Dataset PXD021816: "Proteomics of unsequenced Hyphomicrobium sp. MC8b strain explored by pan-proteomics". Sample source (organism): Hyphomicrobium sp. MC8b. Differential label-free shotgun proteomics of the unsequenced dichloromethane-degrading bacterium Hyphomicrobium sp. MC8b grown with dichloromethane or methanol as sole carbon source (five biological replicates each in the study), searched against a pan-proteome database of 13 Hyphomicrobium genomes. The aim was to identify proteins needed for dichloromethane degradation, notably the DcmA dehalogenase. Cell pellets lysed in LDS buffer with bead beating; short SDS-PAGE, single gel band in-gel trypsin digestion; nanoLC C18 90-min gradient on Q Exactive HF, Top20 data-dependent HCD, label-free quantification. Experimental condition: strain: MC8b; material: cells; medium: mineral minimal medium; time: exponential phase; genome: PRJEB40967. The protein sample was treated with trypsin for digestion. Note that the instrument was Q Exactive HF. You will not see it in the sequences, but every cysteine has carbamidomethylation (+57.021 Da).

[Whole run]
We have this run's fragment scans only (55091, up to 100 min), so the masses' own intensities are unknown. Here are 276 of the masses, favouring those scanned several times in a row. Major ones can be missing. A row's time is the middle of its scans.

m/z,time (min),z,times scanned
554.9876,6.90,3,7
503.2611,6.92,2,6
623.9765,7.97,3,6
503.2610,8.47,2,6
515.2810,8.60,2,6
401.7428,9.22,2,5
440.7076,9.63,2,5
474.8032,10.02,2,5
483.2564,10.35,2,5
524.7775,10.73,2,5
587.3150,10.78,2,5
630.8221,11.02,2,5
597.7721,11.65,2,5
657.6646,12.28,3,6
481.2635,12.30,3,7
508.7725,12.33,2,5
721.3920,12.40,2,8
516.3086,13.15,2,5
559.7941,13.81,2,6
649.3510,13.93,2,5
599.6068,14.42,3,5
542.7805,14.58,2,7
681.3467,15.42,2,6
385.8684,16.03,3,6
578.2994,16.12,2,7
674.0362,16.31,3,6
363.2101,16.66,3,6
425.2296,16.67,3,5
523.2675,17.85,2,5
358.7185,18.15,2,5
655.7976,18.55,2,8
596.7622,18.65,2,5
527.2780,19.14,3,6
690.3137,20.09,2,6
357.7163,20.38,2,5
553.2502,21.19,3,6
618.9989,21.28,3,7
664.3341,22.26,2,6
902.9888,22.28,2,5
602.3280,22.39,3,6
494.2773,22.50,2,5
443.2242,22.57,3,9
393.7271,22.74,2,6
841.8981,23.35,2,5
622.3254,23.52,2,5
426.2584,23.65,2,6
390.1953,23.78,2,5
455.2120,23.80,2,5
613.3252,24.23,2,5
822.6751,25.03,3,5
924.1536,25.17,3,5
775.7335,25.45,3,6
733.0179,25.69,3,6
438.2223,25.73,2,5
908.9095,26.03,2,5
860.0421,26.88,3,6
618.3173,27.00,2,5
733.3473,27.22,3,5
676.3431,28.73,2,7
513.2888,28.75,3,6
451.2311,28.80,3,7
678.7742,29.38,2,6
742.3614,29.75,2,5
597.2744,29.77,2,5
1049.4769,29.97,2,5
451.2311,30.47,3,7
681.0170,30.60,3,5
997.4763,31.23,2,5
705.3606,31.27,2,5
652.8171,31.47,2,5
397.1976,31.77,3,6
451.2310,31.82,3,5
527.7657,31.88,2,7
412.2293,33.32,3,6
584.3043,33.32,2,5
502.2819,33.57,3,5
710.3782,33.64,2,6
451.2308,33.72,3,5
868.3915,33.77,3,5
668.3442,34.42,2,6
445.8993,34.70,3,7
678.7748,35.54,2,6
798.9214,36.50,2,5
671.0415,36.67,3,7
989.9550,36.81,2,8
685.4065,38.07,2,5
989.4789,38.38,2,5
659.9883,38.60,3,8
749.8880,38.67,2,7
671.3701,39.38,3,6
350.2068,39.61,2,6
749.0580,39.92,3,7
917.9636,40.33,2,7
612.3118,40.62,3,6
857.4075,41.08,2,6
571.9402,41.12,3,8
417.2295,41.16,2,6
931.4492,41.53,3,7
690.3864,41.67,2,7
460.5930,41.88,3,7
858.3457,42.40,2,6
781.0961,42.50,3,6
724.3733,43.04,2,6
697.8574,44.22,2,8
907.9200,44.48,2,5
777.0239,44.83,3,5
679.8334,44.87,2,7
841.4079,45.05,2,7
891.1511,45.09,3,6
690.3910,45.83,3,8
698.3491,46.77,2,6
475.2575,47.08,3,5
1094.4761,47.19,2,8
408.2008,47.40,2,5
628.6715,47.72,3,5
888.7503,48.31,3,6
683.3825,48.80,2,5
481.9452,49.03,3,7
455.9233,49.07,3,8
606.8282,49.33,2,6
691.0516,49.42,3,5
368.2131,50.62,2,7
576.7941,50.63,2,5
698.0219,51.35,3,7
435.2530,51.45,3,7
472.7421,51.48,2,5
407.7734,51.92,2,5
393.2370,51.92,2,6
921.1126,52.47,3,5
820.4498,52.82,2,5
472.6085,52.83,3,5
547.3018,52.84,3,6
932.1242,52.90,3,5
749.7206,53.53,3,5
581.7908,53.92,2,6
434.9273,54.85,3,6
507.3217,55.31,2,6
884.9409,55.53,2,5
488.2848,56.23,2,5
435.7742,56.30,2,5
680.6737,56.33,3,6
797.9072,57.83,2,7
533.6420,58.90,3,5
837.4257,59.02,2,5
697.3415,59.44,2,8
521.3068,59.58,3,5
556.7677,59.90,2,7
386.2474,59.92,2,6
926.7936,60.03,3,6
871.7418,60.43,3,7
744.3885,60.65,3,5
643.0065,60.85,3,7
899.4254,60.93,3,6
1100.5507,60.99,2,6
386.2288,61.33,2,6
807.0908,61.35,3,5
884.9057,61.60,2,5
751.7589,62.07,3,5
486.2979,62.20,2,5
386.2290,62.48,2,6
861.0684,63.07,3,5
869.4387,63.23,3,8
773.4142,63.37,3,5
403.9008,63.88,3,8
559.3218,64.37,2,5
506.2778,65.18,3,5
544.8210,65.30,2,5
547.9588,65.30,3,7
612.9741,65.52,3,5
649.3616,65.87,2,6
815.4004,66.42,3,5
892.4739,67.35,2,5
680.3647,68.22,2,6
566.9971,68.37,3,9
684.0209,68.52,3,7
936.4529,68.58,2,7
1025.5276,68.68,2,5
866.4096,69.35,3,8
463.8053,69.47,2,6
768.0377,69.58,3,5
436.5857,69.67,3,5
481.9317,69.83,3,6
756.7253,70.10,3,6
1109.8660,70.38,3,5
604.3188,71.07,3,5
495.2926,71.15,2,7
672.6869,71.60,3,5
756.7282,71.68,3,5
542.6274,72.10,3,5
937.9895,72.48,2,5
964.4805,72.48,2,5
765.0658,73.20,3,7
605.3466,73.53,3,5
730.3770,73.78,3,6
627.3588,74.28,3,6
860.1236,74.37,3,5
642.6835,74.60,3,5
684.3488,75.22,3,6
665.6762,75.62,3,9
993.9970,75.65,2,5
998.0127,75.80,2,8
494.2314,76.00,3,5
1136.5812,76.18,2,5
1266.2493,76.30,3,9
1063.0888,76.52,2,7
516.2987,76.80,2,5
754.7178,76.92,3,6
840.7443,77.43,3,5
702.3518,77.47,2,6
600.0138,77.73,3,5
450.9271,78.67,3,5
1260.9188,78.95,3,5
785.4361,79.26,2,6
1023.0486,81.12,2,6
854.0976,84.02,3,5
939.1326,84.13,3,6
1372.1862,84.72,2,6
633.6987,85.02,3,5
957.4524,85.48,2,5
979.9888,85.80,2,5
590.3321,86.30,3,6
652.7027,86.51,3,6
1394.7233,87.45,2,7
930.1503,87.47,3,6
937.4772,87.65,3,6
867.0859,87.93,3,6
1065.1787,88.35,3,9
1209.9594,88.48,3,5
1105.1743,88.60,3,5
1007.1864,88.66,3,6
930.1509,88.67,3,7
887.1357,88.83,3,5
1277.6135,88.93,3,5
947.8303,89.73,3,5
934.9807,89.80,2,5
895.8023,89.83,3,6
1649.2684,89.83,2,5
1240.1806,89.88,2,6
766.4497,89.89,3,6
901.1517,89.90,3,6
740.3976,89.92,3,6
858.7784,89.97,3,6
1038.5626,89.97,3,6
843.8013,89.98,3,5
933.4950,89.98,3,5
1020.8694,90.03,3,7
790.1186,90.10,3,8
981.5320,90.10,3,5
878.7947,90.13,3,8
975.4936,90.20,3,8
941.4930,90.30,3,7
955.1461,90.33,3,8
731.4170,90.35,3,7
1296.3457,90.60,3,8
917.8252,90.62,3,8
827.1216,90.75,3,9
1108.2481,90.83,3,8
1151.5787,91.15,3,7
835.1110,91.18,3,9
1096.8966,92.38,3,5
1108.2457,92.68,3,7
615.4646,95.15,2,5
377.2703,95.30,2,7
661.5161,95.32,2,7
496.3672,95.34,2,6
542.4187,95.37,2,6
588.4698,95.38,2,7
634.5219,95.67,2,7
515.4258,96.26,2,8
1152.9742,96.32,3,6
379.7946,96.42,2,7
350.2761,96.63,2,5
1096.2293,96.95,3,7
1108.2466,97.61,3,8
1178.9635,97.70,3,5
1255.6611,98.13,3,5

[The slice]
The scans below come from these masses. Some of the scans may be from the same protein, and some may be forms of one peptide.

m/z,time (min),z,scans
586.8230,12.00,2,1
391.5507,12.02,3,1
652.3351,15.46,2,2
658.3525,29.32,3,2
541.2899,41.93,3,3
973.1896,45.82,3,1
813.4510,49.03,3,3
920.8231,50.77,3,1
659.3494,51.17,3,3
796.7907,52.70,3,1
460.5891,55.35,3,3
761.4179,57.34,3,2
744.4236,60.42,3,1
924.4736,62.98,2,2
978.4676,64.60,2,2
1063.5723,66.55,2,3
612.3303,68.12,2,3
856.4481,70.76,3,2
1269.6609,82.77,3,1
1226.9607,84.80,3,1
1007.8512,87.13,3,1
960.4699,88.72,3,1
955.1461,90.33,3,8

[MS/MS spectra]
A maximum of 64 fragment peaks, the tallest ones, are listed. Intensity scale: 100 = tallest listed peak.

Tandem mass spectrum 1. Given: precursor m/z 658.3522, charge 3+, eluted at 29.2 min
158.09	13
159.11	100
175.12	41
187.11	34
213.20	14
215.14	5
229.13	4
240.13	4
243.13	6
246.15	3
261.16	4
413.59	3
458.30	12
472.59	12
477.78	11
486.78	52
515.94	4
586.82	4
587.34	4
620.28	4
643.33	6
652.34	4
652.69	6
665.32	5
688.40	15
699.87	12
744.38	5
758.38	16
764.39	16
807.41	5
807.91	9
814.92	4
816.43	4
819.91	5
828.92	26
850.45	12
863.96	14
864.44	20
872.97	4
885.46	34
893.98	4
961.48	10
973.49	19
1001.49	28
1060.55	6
Fragment ions: 175.12 [y1 +R] | 246.15 [y2 +A] | 458.30 [y4 +IV] | 587.34 [y5 +E] | 688.40 [y6 +T] | 486.78 [y8 2+ +QR] | 586.82 [y10 2+ +AE] | 893.98 [y15 2+] | 187.11 [b2 +SV] | 1001.49 [b9] | 643.33 [b11 2+ +QR] | 758.38 [b13 2+ +TE] | 814.92 [b14 2+ +I] | 864.44 [b15 2+ +V] | 158.09 [y1-NH3] | 229.13 [y2-NH3] | 477.78 [y8-H2O 2+] | 699.87 [y12-NH3 2+] | 764.39 [y13-NH3 2+] | 828.92 [y14-NH3 2+] | 885.46 [y15-NH3 2+] | 159.11 [a2] | 973.49 [a9] | 652.34 [precursor-H2O 3+] | 652.69 [precursor-NH3 3+] | 215.14 [internal-LE-CO] | 243.13 [internal-LE]
Ranked matches:
* SVLEESRAEQRTEIVAR (prob. 0.99)

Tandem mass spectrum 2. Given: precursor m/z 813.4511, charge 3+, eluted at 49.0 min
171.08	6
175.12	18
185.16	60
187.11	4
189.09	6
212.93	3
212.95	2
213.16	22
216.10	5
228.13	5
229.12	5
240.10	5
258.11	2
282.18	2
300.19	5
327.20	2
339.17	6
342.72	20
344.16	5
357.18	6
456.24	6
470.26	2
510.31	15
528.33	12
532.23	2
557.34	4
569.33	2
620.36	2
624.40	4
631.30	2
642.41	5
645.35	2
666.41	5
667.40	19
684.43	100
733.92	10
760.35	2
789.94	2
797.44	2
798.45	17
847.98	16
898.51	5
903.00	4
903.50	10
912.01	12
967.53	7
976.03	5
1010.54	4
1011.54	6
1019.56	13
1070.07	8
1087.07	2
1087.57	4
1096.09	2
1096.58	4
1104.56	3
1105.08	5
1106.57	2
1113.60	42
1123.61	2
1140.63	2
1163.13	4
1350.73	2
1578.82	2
Fragment ions: 175.12 [y1 +R] | 684.43 [y5] | 342.72 [y5 2+] | 620.36 [y10 2+] | 733.92 [y12 2+ +VQ] | 798.45 [y13 2+ +E] | 847.98 [y14 2+ +V] | 912.01 [y15 2+ +Q] | 976.03 [y16 2+ +Q] | 1019.56 [y17 2+ +S] | 1070.07 [y18 2+ +T] | 1113.60 [y19 2+ +S] | 1163.13 [y20 2+ +V] | 213.16 [b2 +IV] | 300.19 [b3 +S] | 667.40 [y5-NH3] | 1010.54 [y8-NH3] | 1123.61 [y9-NH3] | 789.94 [y13-NH3 2+] | 903.00 [y15-H2O 2+] | 903.50 [y15-NH3 2+] | 967.53 [y16-NH3 2+] | 1105.08 [y19-NH3 2+] | 282.18 [b3-H2O] | 470.26 [b5-H2O] | 185.16 [a2] | 171.08 [internal-ST-H2O] | 187.11 [internal-VS] | 189.09 [internal-ST] | 216.10 [internal-SQ] | 228.13 [internal-QV] | 229.12 [internal-VE] | 327.20 [internal-VQV] | 339.17 [internal-QVE-H2O] | 344.16 [internal-SQQ] | 357.18 [internal-QVE] | 456.24 [internal-QVEV] | 510.31 [internal-PQKR]
Ranked matches:
* IVSTSQQVEVQVLEVDPQKRR (prob. 0.99)

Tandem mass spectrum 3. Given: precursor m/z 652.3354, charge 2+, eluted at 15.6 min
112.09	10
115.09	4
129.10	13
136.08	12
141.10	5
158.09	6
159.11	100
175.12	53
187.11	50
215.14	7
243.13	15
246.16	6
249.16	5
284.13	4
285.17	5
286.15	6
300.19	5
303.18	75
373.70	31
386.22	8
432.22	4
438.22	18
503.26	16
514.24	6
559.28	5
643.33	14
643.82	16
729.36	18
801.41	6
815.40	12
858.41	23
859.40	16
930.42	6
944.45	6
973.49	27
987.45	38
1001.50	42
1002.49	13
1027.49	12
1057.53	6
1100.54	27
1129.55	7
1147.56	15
Against scan 1, the neutral mass is about 669.38 Da lighter. Recurring here: that scan's b2, b9 and y1. Shifted by that mass, divided by the ion's charge: that scan's y15 2+ to 559.28 (y9 2+ here).
Fragment ions: 175.12 [y1 +R] | 303.18 [y2 +Q] | 432.22 [y3 +E] | 503.26 [y4 +A] | 373.70 [y6 2+ +SR] | 438.22 [y7 2+ +E] | 559.28 [y9 2+ +LE] | 187.11 [b2 +SV] | 300.19 [b3 +L] | 801.41 [b7] | 1001.50 [b9 +AE] | 1129.55 [b10 +Q] | 158.09 [y1-NH3] | 285.17 [y2-H2O] | 286.15 [y2-NH3] | 729.36 [y6-NH3] | 858.41 [y7-NH3] | 987.45 [y8-NH3] | 1100.54 [y9-NH3] | 159.11 [a2] | 973.49 [a9] | 643.33 [precursor-H2O 2+] | 643.82 [precursor-NH3 2+] | 215.14 [internal-LE-CO] | 243.13 [internal-LE] | 112.09 [imm(R-NH3)]
Ranked matches:
* SVLEESRAEQR (prob. 0.99)

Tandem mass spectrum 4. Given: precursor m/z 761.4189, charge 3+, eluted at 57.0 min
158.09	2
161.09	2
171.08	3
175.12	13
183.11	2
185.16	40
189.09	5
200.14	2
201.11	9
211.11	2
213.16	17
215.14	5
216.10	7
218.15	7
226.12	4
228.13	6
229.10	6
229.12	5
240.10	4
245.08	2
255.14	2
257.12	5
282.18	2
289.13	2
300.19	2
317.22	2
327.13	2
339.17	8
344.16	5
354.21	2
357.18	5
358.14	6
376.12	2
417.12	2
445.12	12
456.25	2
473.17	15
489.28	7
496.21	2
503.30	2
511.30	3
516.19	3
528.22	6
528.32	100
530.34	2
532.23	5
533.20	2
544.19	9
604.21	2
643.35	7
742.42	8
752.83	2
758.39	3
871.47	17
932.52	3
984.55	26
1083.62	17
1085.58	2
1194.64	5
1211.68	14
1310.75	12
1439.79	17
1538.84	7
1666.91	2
Against scan 2, this peptide measures about 156.10 Da lighter. Recurring here: that scan's b2, b3 and y1. Moved by the same mass: scan 2's y5 to 528.32 (y4 here).
Fragment ions: 175.12 [y1 +R] | 528.32 [y4 +PQK] | 643.35 [y5 +D] | 742.42 [y6 +V] | 871.47 [y7 +E] | 984.55 [y8 +L] | 1083.62 [y9 +V] | 1211.68 [y10 +Q] | 1310.75 [y11 +V] | 1439.79 [y12 +E] | 1538.84 [y13 +V] | 1666.91 [y14 +Q] | 213.16 [b2 +IV] | 300.19 [b3 +S] | 158.09 [y1-NH3] | 511.30 [y4-NH3] | 1194.64 [y10-NH3] | 932.52 [y16-H2O 2+] | 282.18 [b3-H2O] | 185.16 [a2] | 161.09 [internal-ST-CO] | 171.08 [internal-ST-H2O] | 189.09 [internal-ST] | 200.14 [internal-QV-CO] | 211.11 [internal-VE-H2O] | 216.10 [internal-SQ] | 226.12 [internal-PQ] | 228.13 [internal-QV] | 229.12 [internal-VE] | 257.12 [internal-QQ] | 339.17 [internal-QVE-H2O] | 344.16 [internal-SQQ] | 354.21 [internal-PQK] | 357.18 [internal-QVE] | 456.25 [internal-QVEV]
Ranked matches:
* IVSTSQQVEVQVLEVDPQKR (prob. 0.99)

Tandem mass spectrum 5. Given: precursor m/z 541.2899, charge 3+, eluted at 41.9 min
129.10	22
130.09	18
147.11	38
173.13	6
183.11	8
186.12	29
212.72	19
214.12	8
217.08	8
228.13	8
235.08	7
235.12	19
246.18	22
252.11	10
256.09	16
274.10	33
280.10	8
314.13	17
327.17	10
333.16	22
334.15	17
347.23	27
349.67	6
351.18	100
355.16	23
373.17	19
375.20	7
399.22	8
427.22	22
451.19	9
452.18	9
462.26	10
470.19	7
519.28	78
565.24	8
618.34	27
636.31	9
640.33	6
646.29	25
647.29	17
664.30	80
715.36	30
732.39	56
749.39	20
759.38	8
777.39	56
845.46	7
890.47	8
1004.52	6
Fragment ions: 147.11 [y1 +K] | 246.18 [y2 +V] | 347.23 [y3 +T] | 462.26 [y4 +D] | 519.28 [y5 +G] | 618.34 [y6 +V] | 732.39 [y7 +N] | 845.46 [y8 +L] | 214.12 [b2 +VN] | 351.18 [b3 +H] | 664.30 [b6 +PSE] | 777.39 [b7 +I] | 890.47 [b8 +L] | 1004.52 [b9 +N] | 129.10 [y1-H2O] | 130.09 [y1-NH3] | 715.36 [y7-NH3] | 333.16 [b3-H2O] | 334.15 [b3-NH3] | 646.29 [b6-H2O] | 647.29 [b6-NH3] | 759.38 [b7-H2O] | 186.12 [a2] | 636.31 [a6] | 749.39 [a7] | 217.08 [internal-SE] | 228.13 [internal-LN] | 235.12 [internal-HP] | 252.11 [internal-NH] | 256.09 [internal-GDT-H2O] | 274.10 [internal-GDT] | 314.13 [internal-PSE] | 373.17 [internal-VGDT] | 427.22 [internal-PSEI] | 451.19 [internal-HPSE]
Ranked matches:
* VNHPSEILNVGDTVK (prob. 0.99)

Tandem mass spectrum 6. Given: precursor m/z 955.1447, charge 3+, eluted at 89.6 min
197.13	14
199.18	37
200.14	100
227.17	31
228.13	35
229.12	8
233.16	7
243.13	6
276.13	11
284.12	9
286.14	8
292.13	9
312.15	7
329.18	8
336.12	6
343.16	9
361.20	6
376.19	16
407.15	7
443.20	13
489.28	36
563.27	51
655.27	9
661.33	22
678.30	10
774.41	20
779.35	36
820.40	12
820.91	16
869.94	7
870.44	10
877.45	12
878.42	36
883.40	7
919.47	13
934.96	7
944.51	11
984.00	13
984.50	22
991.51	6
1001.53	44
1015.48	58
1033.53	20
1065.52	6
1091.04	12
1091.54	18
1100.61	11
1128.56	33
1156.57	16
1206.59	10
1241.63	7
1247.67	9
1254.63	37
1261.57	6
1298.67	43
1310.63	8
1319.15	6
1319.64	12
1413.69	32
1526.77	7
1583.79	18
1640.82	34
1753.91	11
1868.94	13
Fragment ions: 361.20 [y2 +WR] | 563.27 [y4 +MA] | 678.30 [y5 +D] | 779.35 [y6 +T] | 878.42 [y7 +V] | 1015.48 [y8 +H] | 1128.56 [y9 +L] | 1241.63 [y10 +L] | 1298.67 [y11 +G] | 1413.69 [y12 +D] | 1526.77 [y13 +I] | 1583.79 [y14 +G] | 1640.82 [y15 +G] | 820.91 [y15 2+] | 1753.91 [y16 +L] | 877.45 [y16 2+] | 1868.94 [y17 +D] | 934.96 [y17 2+] | 991.51 [y18 2+ +I] | 228.13 [b2 +NI] | 329.18 [b3 +T] | 312.15 [b3-NH3] | 984.50 [b19-H2O 2+] | 200.14 [a2] | 199.18 [internal-LL-CO] | 227.17 [internal-LL] | 229.12 [internal-ID] | 276.13 [internal-GAF] | 286.14 [internal-DLG] | 292.13 [internal-YGA] | 336.12 [internal-DYG] | 343.16 [internal-DLGG] | 376.19 [internal-FID] | 407.15 [internal-DYGA]
Ranked matches:
* NITDYGAFIDLGGIDGLLHVTDMAWR (prob. 0.99)

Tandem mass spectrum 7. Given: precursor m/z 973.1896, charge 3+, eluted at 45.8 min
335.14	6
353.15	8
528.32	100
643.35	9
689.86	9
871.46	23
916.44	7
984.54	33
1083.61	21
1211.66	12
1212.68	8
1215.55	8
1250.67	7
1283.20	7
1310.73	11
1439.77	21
Fragment ions: 528.32 [y4] | 643.35 [y5 +D] | 871.46 [y7 +EV] | 984.54 [y8 +L] | 1083.61 [y9 +V] | 1211.66 [y10 +Q] | 1310.73 [y11 +V] | 1439.77 [y12 +E] | 353.15 [b3 +NTH] | 1250.67 [b12] | 689.86 [b13 2+ +Q] | 335.14 [b3-H2O]
Ranked matches:
* NTHPGKIVSTSQQVEVQVLEVDPQKR as its M+1 isotope (prob. 0.85)

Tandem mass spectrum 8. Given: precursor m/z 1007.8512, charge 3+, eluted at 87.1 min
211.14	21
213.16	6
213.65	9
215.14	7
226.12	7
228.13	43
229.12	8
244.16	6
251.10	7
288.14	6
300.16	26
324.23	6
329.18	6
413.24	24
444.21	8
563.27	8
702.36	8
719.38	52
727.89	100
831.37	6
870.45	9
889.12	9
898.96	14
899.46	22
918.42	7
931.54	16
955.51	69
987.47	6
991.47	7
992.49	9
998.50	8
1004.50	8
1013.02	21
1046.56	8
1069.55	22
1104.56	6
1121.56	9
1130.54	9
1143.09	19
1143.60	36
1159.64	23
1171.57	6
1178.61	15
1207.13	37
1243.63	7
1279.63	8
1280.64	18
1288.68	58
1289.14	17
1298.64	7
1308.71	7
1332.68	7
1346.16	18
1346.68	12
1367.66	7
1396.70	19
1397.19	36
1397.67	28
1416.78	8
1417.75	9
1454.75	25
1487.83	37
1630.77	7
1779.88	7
Fragment ions: 719.38 [y5] | 1171.57 [y9] | 1454.75 [y12 +GLL] | 727.89 [y12 2+] | 870.45 [y15 2+ +GID] | 898.96 [y16 2+ +G] | 955.51 [y17 2+ +L] | 1013.02 [y18 2+ +D] | 1069.55 [y19 2+ +I] | 1143.09 [y20 2+ +F] | 1178.61 [y21 2+ +A] | 1207.13 [y22 2+ +G] | 1288.68 [y23 2+ +Y] | 1346.16 [y24 2+ +D] | 1396.70 [y25 2+ +T] | 228.13 [b2 +NI] | 329.18 [b3 +T] | 444.21 [b4 +D] | 702.36 [y5-NH3] | 918.42 [y7-NH3] | 1779.88 [y16-NH3] | 1004.50 [y18-NH3 2+] | 215.14 [internal-IT] | 229.12 [internal-ID] | 899.46 [y16 2+ M+1] | 1397.19 [y25 2+ M+1]
Ranked matches:
* NITDYGAFIDLGGIDGLLHVTDMAWRR as its M+2 isotope (prob. 0.90)

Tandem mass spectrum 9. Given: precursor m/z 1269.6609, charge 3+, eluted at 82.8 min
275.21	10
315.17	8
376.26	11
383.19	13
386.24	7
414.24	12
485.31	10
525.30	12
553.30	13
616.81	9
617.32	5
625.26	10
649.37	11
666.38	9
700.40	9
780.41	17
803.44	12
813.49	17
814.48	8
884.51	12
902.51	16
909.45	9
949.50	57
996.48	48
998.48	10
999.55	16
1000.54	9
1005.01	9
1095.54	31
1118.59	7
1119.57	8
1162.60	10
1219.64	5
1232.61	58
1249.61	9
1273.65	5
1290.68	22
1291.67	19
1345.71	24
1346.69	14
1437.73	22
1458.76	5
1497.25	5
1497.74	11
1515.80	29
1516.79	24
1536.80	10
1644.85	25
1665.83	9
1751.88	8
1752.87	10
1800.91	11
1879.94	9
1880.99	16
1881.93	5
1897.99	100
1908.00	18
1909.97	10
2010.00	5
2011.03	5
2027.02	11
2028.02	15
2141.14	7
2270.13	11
Fragment ions: 275.21 [y2 +KK] | 376.26 [y3 +T] | 649.37 [y5 +SW] | 780.41 [y6 +M] | 909.45 [y7 +E] | 996.48 [y8 +S] | 1095.54 [y9 +V] | 1232.61 [y10 +H] | 616.81 [y10 2+] | 1345.71 [y11 +I] | 1458.76 [y12 +L] | 1515.80 [y13 +G] | 1644.85 [y14 +E] | 1800.91 [y16 +GV] | 1897.99 [y17 +P] | 949.50 [y17 2+] | 2027.02 [y18 +E] | 386.24 [b4] | 485.31 [b5 +V] | 700.40 [b7 +TN] | 813.49 [b8 +I] | 884.51 [b9 +A] | 999.55 [b10 +D] | 1162.60 [b11 +Y] | 1219.64 [b12 +G] | 1290.68 [b13 +A] | 1437.73 [b14 +F] | 1536.80 [b15 +V] | 1665.83 [b16 +E] | 1908.00 [b18 +LE] | 1879.94 [y17-H2O] | 1880.99 [y17-NH3] | 2010.00 [y18-NH3] | 1005.01 [y18-H2O 2+] | 1751.88 [y32-H2O 2+] | 1273.65 [b13-NH3] | 1346.69 [b26-H2O 2+] | 315.17 [internal-VTN] | 383.19 [internal-EPGV] | 553.30 [internal-PGVEGL] | 2028.02 [y18 M+1]
Ranked matches:
* VKGTVTNIADYGAFVELEPGVEGLIHVSEMSWTKK as its M+2 isotope (prob. 0.99)

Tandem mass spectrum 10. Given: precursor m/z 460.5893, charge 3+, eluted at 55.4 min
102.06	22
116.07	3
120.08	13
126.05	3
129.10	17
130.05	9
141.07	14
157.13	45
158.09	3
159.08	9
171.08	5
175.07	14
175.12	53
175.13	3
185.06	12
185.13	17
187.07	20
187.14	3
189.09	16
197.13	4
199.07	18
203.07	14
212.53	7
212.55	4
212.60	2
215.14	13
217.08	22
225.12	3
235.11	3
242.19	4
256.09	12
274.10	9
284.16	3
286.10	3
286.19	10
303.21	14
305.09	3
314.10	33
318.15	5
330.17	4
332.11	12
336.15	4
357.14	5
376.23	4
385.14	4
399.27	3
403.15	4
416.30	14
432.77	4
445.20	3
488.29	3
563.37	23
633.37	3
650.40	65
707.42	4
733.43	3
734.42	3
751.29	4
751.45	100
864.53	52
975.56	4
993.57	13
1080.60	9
Fragment ions: 175.12 [y1 +R] | 303.21 [y2 +K] | 416.30 [y3 +I] | 563.37 [y4 +F] | 650.40 [y5 +S] | 751.45 [y6 +T] | 376.23 [y6 2+] | 864.53 [y7 +L] | 432.77 [y7 2+] | 993.57 [y8 +E] | 1080.60 [y9 +S] | 185.13 [b2 +IA] | 158.09 [y1-NH3] | 286.19 [y2-NH3] | 399.27 [y3-NH3] | 633.37 [y5-NH3] | 733.43 [y6-H2O] | 734.42 [y6-NH3] | 975.56 [y8-H2O] | 488.29 [y8-H2O 2+] | 157.13 [a2] | 159.08 [internal-AD-CO] | 171.08 [internal-TS-H2O] | 175.07 [internal-DS-CO] | 185.06 [internal-DS-H2O] | 187.07 [internal-AD] | 187.14 [internal-LT-CO] | 189.09 [internal-TS] | 197.13 [internal-LT-H2O] | 199.07 [internal-SE-H2O] | 203.07 [internal-DS] | 215.14 [internal-LT] | 217.08 [internal-SE] | 235.11 [internal-SF] | 242.19 [internal-IK] | 256.09 [internal-ADS-H2O] | 274.10 [internal-ADS] | 314.10 [internal-DSE-H2O] | 318.15 [internal-TSF-H2O] | 330.17 [internal-SEL] | 332.11 [internal-DSE] | 336.15 [internal-TSF] | 403.15 [internal-ADSE] | 102.06 [imm(E)] | 120.08 [imm(F)]
Ranked matches:
* IADSELTSFIKR (prob. 0.99)

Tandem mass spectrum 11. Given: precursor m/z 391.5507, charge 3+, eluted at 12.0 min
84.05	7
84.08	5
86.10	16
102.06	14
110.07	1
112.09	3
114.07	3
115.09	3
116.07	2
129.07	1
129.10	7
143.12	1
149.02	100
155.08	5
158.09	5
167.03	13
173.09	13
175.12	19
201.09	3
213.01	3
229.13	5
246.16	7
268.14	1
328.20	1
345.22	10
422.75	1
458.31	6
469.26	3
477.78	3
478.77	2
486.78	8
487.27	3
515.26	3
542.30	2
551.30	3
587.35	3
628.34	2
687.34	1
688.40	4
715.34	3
Relative to scan 1, the neutral mass is about 800.40 Da lighter. The peaks in common include that scan's y1, y2, y4, y5, y6 and y8 2+. Shifted by that mass: scan 1's b9 to 201.09 (b2 here).
Fragment ions: 175.12 [y1 +R] | 246.16 [y2 +A] | 345.22 [y3 +V] | 458.31 [y4 +I] | 587.35 [y5 +E] | 688.40 [y6 +T] | 422.75 [y7 2+ +R] | 486.78 [y8 2+ +Q] | 551.30 [y9 2+ +E] | 201.09 [b2 +AE] | 715.34 [b6] | 158.09 [y1-NH3] | 229.13 [y2-NH3] | 328.20 [y3-NH3] | 477.78 [y8-H2O 2+] | 542.30 [y9-H2O 2+] | 173.09 [a2] | 687.34 [a6] | 515.26 [internal-EQRT] | 84.05 [imm(E-H2O)] | 86.10 [imm(L/I)] | 102.06 [imm(E)] | 112.09 [imm(R-NH3)]
Ranked matches:
* AEQRTEIVAR (prob. 0.99)

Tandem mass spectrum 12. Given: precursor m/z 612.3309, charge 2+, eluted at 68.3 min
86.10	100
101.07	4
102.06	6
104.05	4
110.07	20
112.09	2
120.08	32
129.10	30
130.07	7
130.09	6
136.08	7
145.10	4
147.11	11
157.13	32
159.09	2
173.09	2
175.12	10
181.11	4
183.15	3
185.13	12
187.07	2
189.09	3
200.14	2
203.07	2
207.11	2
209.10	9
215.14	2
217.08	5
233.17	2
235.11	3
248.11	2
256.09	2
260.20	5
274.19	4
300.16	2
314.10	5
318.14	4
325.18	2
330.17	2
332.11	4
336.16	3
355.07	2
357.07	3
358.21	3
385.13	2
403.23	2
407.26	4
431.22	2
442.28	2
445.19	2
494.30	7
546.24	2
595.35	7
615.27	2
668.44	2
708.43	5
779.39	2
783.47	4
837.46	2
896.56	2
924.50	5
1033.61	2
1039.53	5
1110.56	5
Compared with scan 10, the neutral mass is about 156.10 Da lighter. The peaks in common include that scan's b2. Shifted by that mass: scan 10's y2 to 147.11 (y1 here), y3 to 260.20 (y2 here), y4 to 407.26 (y3 here), y5 to 494.30 (y4 here), y6 to 595.35 (y5 here).
Fragment ions: 147.11 [y1 +K] | 260.20 [y2 +I] | 407.26 [y3 +F] | 494.30 [y4 +S] | 595.35 [y5 +T] | 708.43 [y6 +L] | 837.46 [y7 +E] | 924.50 [y8 +S] | 1039.53 [y9 +D] | 1110.56 [y10 +A] | 185.13 [b2 +IA] | 300.16 [b3 +D] | 129.10 [y1-H2O] | 130.09 [y1-NH3] | 157.13 [a2] | 187.07 [internal-AD] | 189.09 [internal-TS] | 203.07 [internal-DS] | 207.11 [internal-SF-CO] | 215.14 [internal-LT] | 217.08 [internal-SE] | 235.11 [internal-SF] | 314.10 [internal-DSE-H2O] | 318.14 [internal-TSF-H2O] | 330.17 [internal-SEL] | 332.11 [internal-DSE] | 336.16 [internal-TSF] | 445.19 [internal-DSEL] | 86.10 [imm(L/I)] | 102.06 [imm(E)] | 120.08 [imm(F)]
Ranked matches:
* IADSELTSFIK (prob. 0.99)

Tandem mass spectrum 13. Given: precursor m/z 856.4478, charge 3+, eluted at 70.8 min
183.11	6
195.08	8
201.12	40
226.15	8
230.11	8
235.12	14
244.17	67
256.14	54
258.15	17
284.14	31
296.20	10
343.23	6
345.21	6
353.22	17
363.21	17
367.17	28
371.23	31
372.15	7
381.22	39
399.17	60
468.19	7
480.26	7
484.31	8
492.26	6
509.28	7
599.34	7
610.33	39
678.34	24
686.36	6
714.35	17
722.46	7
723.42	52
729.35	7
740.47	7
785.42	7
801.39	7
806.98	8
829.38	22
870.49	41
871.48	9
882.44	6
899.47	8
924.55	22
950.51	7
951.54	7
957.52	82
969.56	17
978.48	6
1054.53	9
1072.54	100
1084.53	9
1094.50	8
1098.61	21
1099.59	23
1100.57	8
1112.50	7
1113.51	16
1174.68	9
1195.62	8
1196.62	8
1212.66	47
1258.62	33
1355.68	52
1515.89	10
Fragment ions: no ion series assigned
Ranked matches: no confident match

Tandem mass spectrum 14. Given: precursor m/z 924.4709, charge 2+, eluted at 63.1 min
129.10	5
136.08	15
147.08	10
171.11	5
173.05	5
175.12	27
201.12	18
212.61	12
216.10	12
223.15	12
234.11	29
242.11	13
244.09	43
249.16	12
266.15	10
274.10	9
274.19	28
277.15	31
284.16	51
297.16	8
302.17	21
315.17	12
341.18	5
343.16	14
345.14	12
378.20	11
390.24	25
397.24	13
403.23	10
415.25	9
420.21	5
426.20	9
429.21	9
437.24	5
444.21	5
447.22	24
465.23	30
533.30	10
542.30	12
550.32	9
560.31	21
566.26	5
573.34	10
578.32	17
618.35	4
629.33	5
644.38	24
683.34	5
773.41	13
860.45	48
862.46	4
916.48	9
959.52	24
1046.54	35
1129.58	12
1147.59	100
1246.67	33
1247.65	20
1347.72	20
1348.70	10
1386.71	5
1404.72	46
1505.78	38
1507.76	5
Fragment ions: no ion series assigned
Ranked matches: no reliable match

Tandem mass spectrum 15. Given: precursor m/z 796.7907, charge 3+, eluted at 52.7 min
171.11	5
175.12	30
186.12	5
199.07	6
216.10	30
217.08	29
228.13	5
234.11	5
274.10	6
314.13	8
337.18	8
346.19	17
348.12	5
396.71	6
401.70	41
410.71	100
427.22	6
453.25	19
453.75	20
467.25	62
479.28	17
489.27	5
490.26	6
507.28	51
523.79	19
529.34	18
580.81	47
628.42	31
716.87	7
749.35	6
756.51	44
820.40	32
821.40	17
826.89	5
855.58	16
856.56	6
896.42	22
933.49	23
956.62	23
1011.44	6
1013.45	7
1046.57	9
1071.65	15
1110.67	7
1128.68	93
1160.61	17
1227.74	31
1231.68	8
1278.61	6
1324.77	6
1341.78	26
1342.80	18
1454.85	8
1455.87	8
Fragment ions: 175.12 [y1 +R] | 529.34 [y4 +QII] | 628.42 [y5 +V] | 756.51 [y6 +K] | 855.58 [y7 +V] | 956.62 [y8 +T] | 1071.65 [y9 +D] | 1128.68 [y10 +G] | 1227.74 [y11 +V] | 1341.78 [y12 +N] | 1454.85 [y13 +L] | 507.28 [b4] | 346.19 [b6 2+ +PS] | 820.40 [b7 +E] | 410.71 [b7 2+] | 933.49 [b8 +I] | 467.25 [b8 2+] | 1046.57 [b9 +L] | 523.79 [b9 2+] | 1160.61 [b10 +N] | 580.81 [b10 2+] | 1110.67 [y10-H2O] | 1324.77 [y12-NH3] | 489.27 [b4-H2O] | 490.26 [b4-NH3] | 337.18 [b6-H2O 2+] | 401.70 [b7-H2O 2+] | 479.28 [a4] | 199.07 [internal-SE-H2O] | 217.08 [internal-SE] | 228.13 [internal-LN] | 274.10 [internal-GDT] | 314.13 [internal-PSE] | 427.22 [internal-PSEI]
Ranked matches:
* RVNHPSEILNVGDTVKVQIIR as its M+1 isotope (prob. 0.99)

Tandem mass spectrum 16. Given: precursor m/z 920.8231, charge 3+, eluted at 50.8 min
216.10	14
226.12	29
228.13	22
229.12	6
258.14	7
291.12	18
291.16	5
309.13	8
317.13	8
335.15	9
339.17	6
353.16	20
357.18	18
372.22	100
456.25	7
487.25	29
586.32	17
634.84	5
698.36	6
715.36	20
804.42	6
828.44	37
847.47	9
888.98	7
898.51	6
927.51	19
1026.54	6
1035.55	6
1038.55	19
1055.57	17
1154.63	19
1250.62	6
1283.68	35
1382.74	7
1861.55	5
Fragment ions: 372.22 [y3 +PQK] | 487.25 [y4 +D] | 586.32 [y5 +V] | 715.36 [y6 +E] | 828.44 [y7 +L] | 927.51 [y8 +V] | 1055.57 [y9 +Q] | 1154.63 [y10 +V] | 1283.68 [y11 +E] | 1382.74 [y12 +V] | 216.10 [b2 +NT] | 353.16 [b3 +H] | 847.47 [b8] | 1035.55 [b10 +ST] | 258.14 [y2-NH3] | 1038.55 [y9-NH3] | 335.15 [b3-H2O] | 226.12 [internal-PQ] | 228.13 [internal-QV] | 229.12 [internal-VE] | 339.17 [internal-QVE-H2O] | 357.18 [internal-QVE] | 456.25 [internal-QVEV]
Ranked matches:
* NTHPGKIVSTSQQVEVQVLEVDPQK (prob. 0.99)

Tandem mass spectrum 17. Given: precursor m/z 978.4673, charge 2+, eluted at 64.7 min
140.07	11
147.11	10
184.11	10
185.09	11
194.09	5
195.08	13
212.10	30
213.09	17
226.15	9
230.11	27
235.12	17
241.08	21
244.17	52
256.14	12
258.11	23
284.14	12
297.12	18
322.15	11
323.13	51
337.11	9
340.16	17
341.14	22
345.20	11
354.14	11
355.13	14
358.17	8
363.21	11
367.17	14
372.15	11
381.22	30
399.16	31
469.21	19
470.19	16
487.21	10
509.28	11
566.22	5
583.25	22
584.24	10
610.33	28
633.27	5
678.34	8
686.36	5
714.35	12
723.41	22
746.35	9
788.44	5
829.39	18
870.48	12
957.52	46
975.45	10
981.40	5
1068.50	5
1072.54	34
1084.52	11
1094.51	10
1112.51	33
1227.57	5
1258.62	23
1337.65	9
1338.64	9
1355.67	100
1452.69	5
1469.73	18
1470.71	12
Fragment ions: no ion series assigned
Ranked matches: unassigned

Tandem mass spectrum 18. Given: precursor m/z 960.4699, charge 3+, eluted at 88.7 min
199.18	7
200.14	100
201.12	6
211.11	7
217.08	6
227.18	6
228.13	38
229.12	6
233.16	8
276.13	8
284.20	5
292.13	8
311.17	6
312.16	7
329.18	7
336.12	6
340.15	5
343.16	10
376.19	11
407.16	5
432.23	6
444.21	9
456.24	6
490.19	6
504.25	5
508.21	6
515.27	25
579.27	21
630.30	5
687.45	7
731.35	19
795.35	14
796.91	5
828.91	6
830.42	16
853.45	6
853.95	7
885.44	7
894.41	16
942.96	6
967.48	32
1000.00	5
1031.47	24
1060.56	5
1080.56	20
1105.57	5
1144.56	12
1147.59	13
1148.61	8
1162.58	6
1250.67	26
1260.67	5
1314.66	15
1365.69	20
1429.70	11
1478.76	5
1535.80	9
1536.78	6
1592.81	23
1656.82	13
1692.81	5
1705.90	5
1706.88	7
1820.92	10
Against scan 6, this peptide measures about 15.98 Da heavier. Recurring here: that scan's b2 and b3. Moved by the same mass: that scan's y7 to 894.41, y8 to 1031.47, y9 to 1144.56, y11 to 1314.66, y12 to 1429.70.
Fragment ions: 432.23 [y3 +AWR] | 579.27 [y4 +M(ox)] | 795.35 [y6 +TD] | 894.41 [y7 +V] | 1031.47 [y8 +H] | 1144.56 [y9 +L] | 1314.66 [y11 +GL] | 1429.70 [y12 +D] | 1656.82 [y15 +GGI] | 828.91 [y15 2+] | 885.44 [y16 2+ +L] | 942.96 [y17 2+ +D] | 228.13 [b2 +NI] | 329.18 [b3 +T] | 444.21 [b4 +D] | 515.27 [y4-CH4SO] | 630.30 [y5-CH4SO] | 731.35 [y6-CH4SO] | 830.42 [y7-CH4SO] | 967.48 [y8-CH4SO] | 1080.56 [y9-CH4SO] | 1250.67 [y11-CH4SO] | 1365.69 [y12-CH4SO] | 1535.80 [y14-CH4SO] | 1592.81 [y15-CH4SO] | 796.91 [y15-CH4SO 2+] | 1705.90 [y16-CH4SO] | 853.45 [y16-CH4SO 2+] | 1820.92 [y17-CH4SO] | 211.11 [b2-NH3] | 311.17 [b3-H2O] | 312.16 [b3-NH3] | 200.14 [a2] | 199.18 [internal-LL-CO] | 201.12 [internal-VT] | 217.08 [internal-TD] | 227.18 [internal-LL] | 229.12 [internal-ID] | 276.13 [internal-GAF] | 284.20 [internal-GLL] | 292.13 [internal-YGA] | 336.12 [internal-DYG] | 343.16 [internal-DLGG] | 376.19 [internal-FID] | 407.16 [internal-DYGA] | 853.95 [y16-CH4SO 2+ M+1]
Ranked matches:
* NITDYGAFIDLGGIDGLLHVTDM(ox)AWR (prob. 0.99)

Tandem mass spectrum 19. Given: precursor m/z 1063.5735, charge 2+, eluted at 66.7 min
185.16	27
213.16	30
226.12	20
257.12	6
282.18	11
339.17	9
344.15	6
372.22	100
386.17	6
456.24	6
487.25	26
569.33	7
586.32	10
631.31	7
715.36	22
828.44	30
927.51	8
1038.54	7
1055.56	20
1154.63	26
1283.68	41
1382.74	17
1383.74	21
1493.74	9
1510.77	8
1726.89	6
Compared with scan 4, this peptide measures about 156.10 Da lighter. Shared peaks include that scan's b2. Moved by the same mass: that scan's y4 to 372.22 (y3 here), y5 to 487.25 (y4 here), y6 to 586.32 (y5 here), y7 to 715.36 (y6 here), y8 to 828.44 (y7 here).
Fragment ions: 372.22 [y3 +PQK] | 487.25 [y4 +D] | 586.32 [y5 +V] | 715.36 [y6 +E] | 828.44 [y7 +L] | 927.51 [y8 +V] | 1055.56 [y9 +Q] | 1154.63 [y10 +V] | 1283.68 [y11 +E] | 1382.74 [y12 +V] | 213.16 [b2 +IV] | 1038.54 [y9-NH3] | 282.18 [b3-H2O] | 185.16 [a2] | 226.12 [internal-PQ] | 257.12 [internal-QQ] | 344.15 [internal-SQQ] | 456.24 [internal-QVEV] | 1383.74 [y12 M+1]
Ranked matches:
* IVSTSQQVEVQVLEVDPQK (prob. 0.99)

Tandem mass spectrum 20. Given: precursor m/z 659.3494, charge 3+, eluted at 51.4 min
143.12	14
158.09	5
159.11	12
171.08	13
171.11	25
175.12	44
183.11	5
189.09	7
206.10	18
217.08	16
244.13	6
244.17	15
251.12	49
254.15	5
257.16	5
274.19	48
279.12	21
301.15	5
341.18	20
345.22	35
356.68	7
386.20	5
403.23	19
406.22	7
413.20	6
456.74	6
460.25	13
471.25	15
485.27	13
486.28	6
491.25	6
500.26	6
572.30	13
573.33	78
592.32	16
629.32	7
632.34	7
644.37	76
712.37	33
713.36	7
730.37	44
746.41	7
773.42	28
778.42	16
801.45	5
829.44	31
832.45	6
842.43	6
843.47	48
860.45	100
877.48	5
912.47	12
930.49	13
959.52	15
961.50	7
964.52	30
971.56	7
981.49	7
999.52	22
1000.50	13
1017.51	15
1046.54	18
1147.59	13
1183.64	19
Fragment ions: no ion series assigned
Ranked matches: none found

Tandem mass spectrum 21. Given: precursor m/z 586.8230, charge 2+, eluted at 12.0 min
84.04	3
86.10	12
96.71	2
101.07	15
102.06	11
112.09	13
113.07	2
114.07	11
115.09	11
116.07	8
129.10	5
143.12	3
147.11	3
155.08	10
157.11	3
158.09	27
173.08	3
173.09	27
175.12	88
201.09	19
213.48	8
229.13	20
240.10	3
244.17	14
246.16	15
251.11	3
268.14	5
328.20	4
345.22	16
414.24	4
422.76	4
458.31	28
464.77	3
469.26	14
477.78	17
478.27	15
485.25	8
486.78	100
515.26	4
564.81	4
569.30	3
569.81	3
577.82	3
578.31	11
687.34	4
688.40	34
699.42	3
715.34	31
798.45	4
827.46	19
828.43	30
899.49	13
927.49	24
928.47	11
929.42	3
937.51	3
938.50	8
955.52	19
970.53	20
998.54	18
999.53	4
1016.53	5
Same neutral mass as scan 11, at another charge and at about the same time. Shared peaks include that scan's b6, y1, y2, y3, y4, y6, y7 2+ and y8 2+.
Fragment ions: 175.12 [y1 +R] | 246.16 [y2 +A] | 345.22 [y3 +V] | 458.31 [y4 +I] | 688.40 [y6 +TE] | 422.76 [y7 2+ +R] | 486.78 [y8 2+ +Q] | 201.09 [b2 +AE] | 485.25 [b4 +QR] | 715.34 [b6 +TE] | 828.43 [b7 +I] | 927.49 [b8 +V] | 998.54 [b9 +A] | 157.11 [y1-H2O] | 158.09 [y1-NH3] | 229.13 [y2-NH3] | 328.20 [y3-NH3] | 414.24 [y7-NH3 2+] | 955.52 [y8-NH3] | 477.78 [y8-H2O 2+] | 478.27 [y8-NH3 2+] | 173.09 [a2] | 687.34 [a6] | 899.49 [a8] | 970.53 [a9] | 577.82 [precursor-H2O 2+] | 578.31 [precursor-NH3 2+] | 515.26 [internal-EQRT] | 84.04 [imm(E-H2O)] | 86.10 [imm(L/I)] | 101.07 [imm(Q)] | 102.06 [imm(E)] | 112.09 [imm(R-NH3)]
Ranked matches:
* AEQRTEIVAR (prob. 0.99)

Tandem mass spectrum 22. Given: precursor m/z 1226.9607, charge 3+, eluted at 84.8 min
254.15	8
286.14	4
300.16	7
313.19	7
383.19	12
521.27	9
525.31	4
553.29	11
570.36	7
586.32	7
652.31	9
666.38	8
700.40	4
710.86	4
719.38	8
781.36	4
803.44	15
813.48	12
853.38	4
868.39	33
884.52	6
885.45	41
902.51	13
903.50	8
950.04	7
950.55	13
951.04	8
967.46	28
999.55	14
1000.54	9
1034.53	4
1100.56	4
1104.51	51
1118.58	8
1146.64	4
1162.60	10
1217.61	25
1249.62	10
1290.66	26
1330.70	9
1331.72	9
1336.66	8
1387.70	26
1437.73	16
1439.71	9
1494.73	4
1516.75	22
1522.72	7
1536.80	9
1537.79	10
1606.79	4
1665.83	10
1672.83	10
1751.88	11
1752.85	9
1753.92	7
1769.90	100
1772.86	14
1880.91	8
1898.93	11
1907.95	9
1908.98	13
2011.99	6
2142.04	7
Fragment ions: 521.27 [y4] | 652.31 [y5 +M] | 781.36 [y6 +E] | 868.39 [y7 +S] | 967.46 [y8 +V] | 1104.51 [y9 +H] | 1217.61 [y10 +I] | 1330.70 [y11 +L] | 1387.70 [y12 +G] | 1516.75 [y13 +E] | 1672.83 [y15 +GV] | 1769.90 [y16 +P] | 885.45 [y16 2+] | 1898.93 [y17 +E] | 2011.99 [y18 +L] | 700.40 [b7] | 813.48 [b8 +I] | 884.52 [b9 +A] | 999.55 [b10 +D] | 1162.60 [b11 +Y] | 1290.66 [b13 +GA] | 1437.73 [b14 +F] | 719.38 [b14 2+] | 1536.80 [b15 +V] | 1665.83 [b16 +E] | 1907.95 [b18 +LE] | 1751.88 [y16-H2O] | 1752.85 [y16-NH3] | 1880.91 [y17-H2O] | 1249.62 [y23-NH3 2+] | 710.86 [b14-NH3 2+] | 254.15 [internal-PGV] | 286.14 [internal-GVE] | 300.16 [internal-IAD] | 383.19 [internal-EPGV] | 553.29 [internal-PGVEGL]
Ranked matches:
* VKGTVTNIADYGAFVELEPGVEGLIHVSEMSWTK as its M+2 isotope (prob. 0.99)

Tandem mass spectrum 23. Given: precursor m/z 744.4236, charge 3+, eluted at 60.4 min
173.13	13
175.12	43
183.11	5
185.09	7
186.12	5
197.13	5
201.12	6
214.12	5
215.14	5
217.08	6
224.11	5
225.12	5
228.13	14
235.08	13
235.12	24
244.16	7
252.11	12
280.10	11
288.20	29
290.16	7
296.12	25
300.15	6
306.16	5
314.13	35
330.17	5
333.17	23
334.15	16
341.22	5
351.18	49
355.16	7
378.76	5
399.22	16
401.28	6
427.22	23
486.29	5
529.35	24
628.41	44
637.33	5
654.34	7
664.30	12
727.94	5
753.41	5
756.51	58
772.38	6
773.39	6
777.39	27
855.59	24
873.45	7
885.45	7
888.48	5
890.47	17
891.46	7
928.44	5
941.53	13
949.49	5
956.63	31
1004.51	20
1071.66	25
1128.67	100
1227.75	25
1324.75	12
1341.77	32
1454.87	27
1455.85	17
Compared with scan 5, this peptide measures about 609.40 Da heavier. The peaks in common include that scan's b2, b3, b6, b7, b8 and b9. Moved by the same mass: scan 5's y1 to 756.51 (y6 here), y2 to 855.59 (y7 here), y3 to 956.63 (y8 here), y4 to 1071.66 (y9 here), y5 to 1128.67 (y10 here).
Fragment ions: 175.12 [y1 +R] | 288.20 [y2 +I] | 401.28 [y3 +I] | 529.35 [y4 +Q] | 628.41 [y5 +V] | 756.51 [y6 +K] | 378.76 [y6 2+] | 855.59 [y7 +V] | 956.63 [y8 +T] | 1071.66 [y9 +D] | 1128.67 [y10 +G] | 1227.75 [y11 +V] | 1341.77 [y12 +N] | 1454.87 [y13 +L] | 727.94 [y13 2+] | 214.12 [b2 +VN] | 351.18 [b3 +H] | 664.30 [b6 +PSE] | 777.39 [b7 +I] | 890.47 [b8 +L] | 1004.51 [b9 +N] | 1324.75 [y12-NH3] | 333.17 [b3-H2O] | 334.15 [b3-NH3] | 873.45 [b8-NH3] | 186.12 [a2] | 173.13 [internal-TV-CO] | 183.11 [internal-TV-H2O] | 185.09 [internal-PS] | 201.12 [internal-TV] | 217.08 [internal-SE] | 224.11 [internal-NH-CO] | 228.13 [internal-LN] | 235.12 [internal-HP] | 252.11 [internal-NH] | 296.12 [internal-PSE-H2O] | 314.13 [internal-PSE] | 330.17 [internal-SEI] | 341.22 [internal-ILN] | 427.22 [internal-PSEI]
Ranked matches:
* VNHPSEILNVGDTVKVQIIR (prob. 0.99)

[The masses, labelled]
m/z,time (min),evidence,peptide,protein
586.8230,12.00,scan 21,AEQRTEIVAR,30S ribosomal protein S1 (A0A1I7MV01)
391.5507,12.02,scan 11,AEQRTEIVAR,30S ribosomal protein S1 (A0A1I7MV01)
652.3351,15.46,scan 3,SVLEESRAEQR,30S ribosomal protein S1 (A0A1I7MV01)
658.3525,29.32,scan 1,SVLEESRAEQRTEIVAR,30S ribosomal protein S1 (A0A1I7MV01)
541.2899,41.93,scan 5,VNHPSEILNVGDTVK,30S ribosomal protein S1 (A0A1I7MV01)
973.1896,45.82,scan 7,NTHPGKIVSTSQQVEVQVLEVDPQKR as its M+1 isotope,30S ribosomal protein S1 (A0A1I7MV01)
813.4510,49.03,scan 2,IVSTSQQVEVQVLEVDPQKRR,30S ribosomal protein S1 (A0A1I7MV01)
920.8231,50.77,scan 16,NTHPGKIVSTSQQVEVQVLEVDPQK,30S ribosomal protein S1 (A0A1I7MV01)
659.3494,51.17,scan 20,unlabelled,-
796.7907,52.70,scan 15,RVNHPSEILNVGDTVKVQIIR as its M+1 isotope,30S ribosomal protein S1 (A0A1I7MV01)
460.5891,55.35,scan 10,IADSELTSFIKR,30S ribosomal protein S1 (A0A1I7MV01)
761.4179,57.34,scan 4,IVSTSQQVEVQVLEVDPQKR,30S ribosomal protein S1 (A0A1I7MV01)
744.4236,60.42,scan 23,VNHPSEILNVGDTVKVQIIR,30S ribosomal protein S1 (A0A1I7MV01)
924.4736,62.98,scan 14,unlabelled,-
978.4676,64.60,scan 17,unlabelled,-
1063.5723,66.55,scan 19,IVSTSQQVEVQVLEVDPQK,30S ribosomal protein S1 (A0A1I7MV01)
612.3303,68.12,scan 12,IADSELTSFIK,30S ribosomal protein S1 (A0A1I7MV01)
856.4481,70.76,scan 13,unlabelled,-
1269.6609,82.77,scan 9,VKGTVTNIADYGAFVELEPGVEGLIHVSEMSWTKK as its M+2 isotope,30S ribosomal protein S1 (A0A1I7MV01)
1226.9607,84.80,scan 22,VKGTVTNIADYGAFVELEPGVEGLIHVSEMSWTK as its M+2 isotope,30S ribosomal protein S1 (A0A1I7MV01)
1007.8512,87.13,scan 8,NITDYGAFIDLGGIDGLLHVTDMAWRR as its M+2 isotope,30S ribosomal protein S1 (A0A1I7MV01)
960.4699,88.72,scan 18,NITDYGAFIDLGGIDGLLHVTDM(ox)AWR,30S ribosomal protein S1 (A0A1I7MV01)
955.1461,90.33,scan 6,NITDYGAFIDLGGIDGLLHVTDMAWR,30S ribosomal protein S1 (A0A1I7MV01)

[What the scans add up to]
- Scans 1, 2, 3, 4, 5, 6, 7, 8, 9, 10, 11, 12, 15, 16, 18, 19, 21, 22 and 23: 17 peptides of 30S ribosomal protein S1 (SAMN04488557_0384, A0A1I7MV01, Hyphomicrobium facile). These scans cover residues 184-200, 213-259, 292-353 and 481-492 of its 573 residues.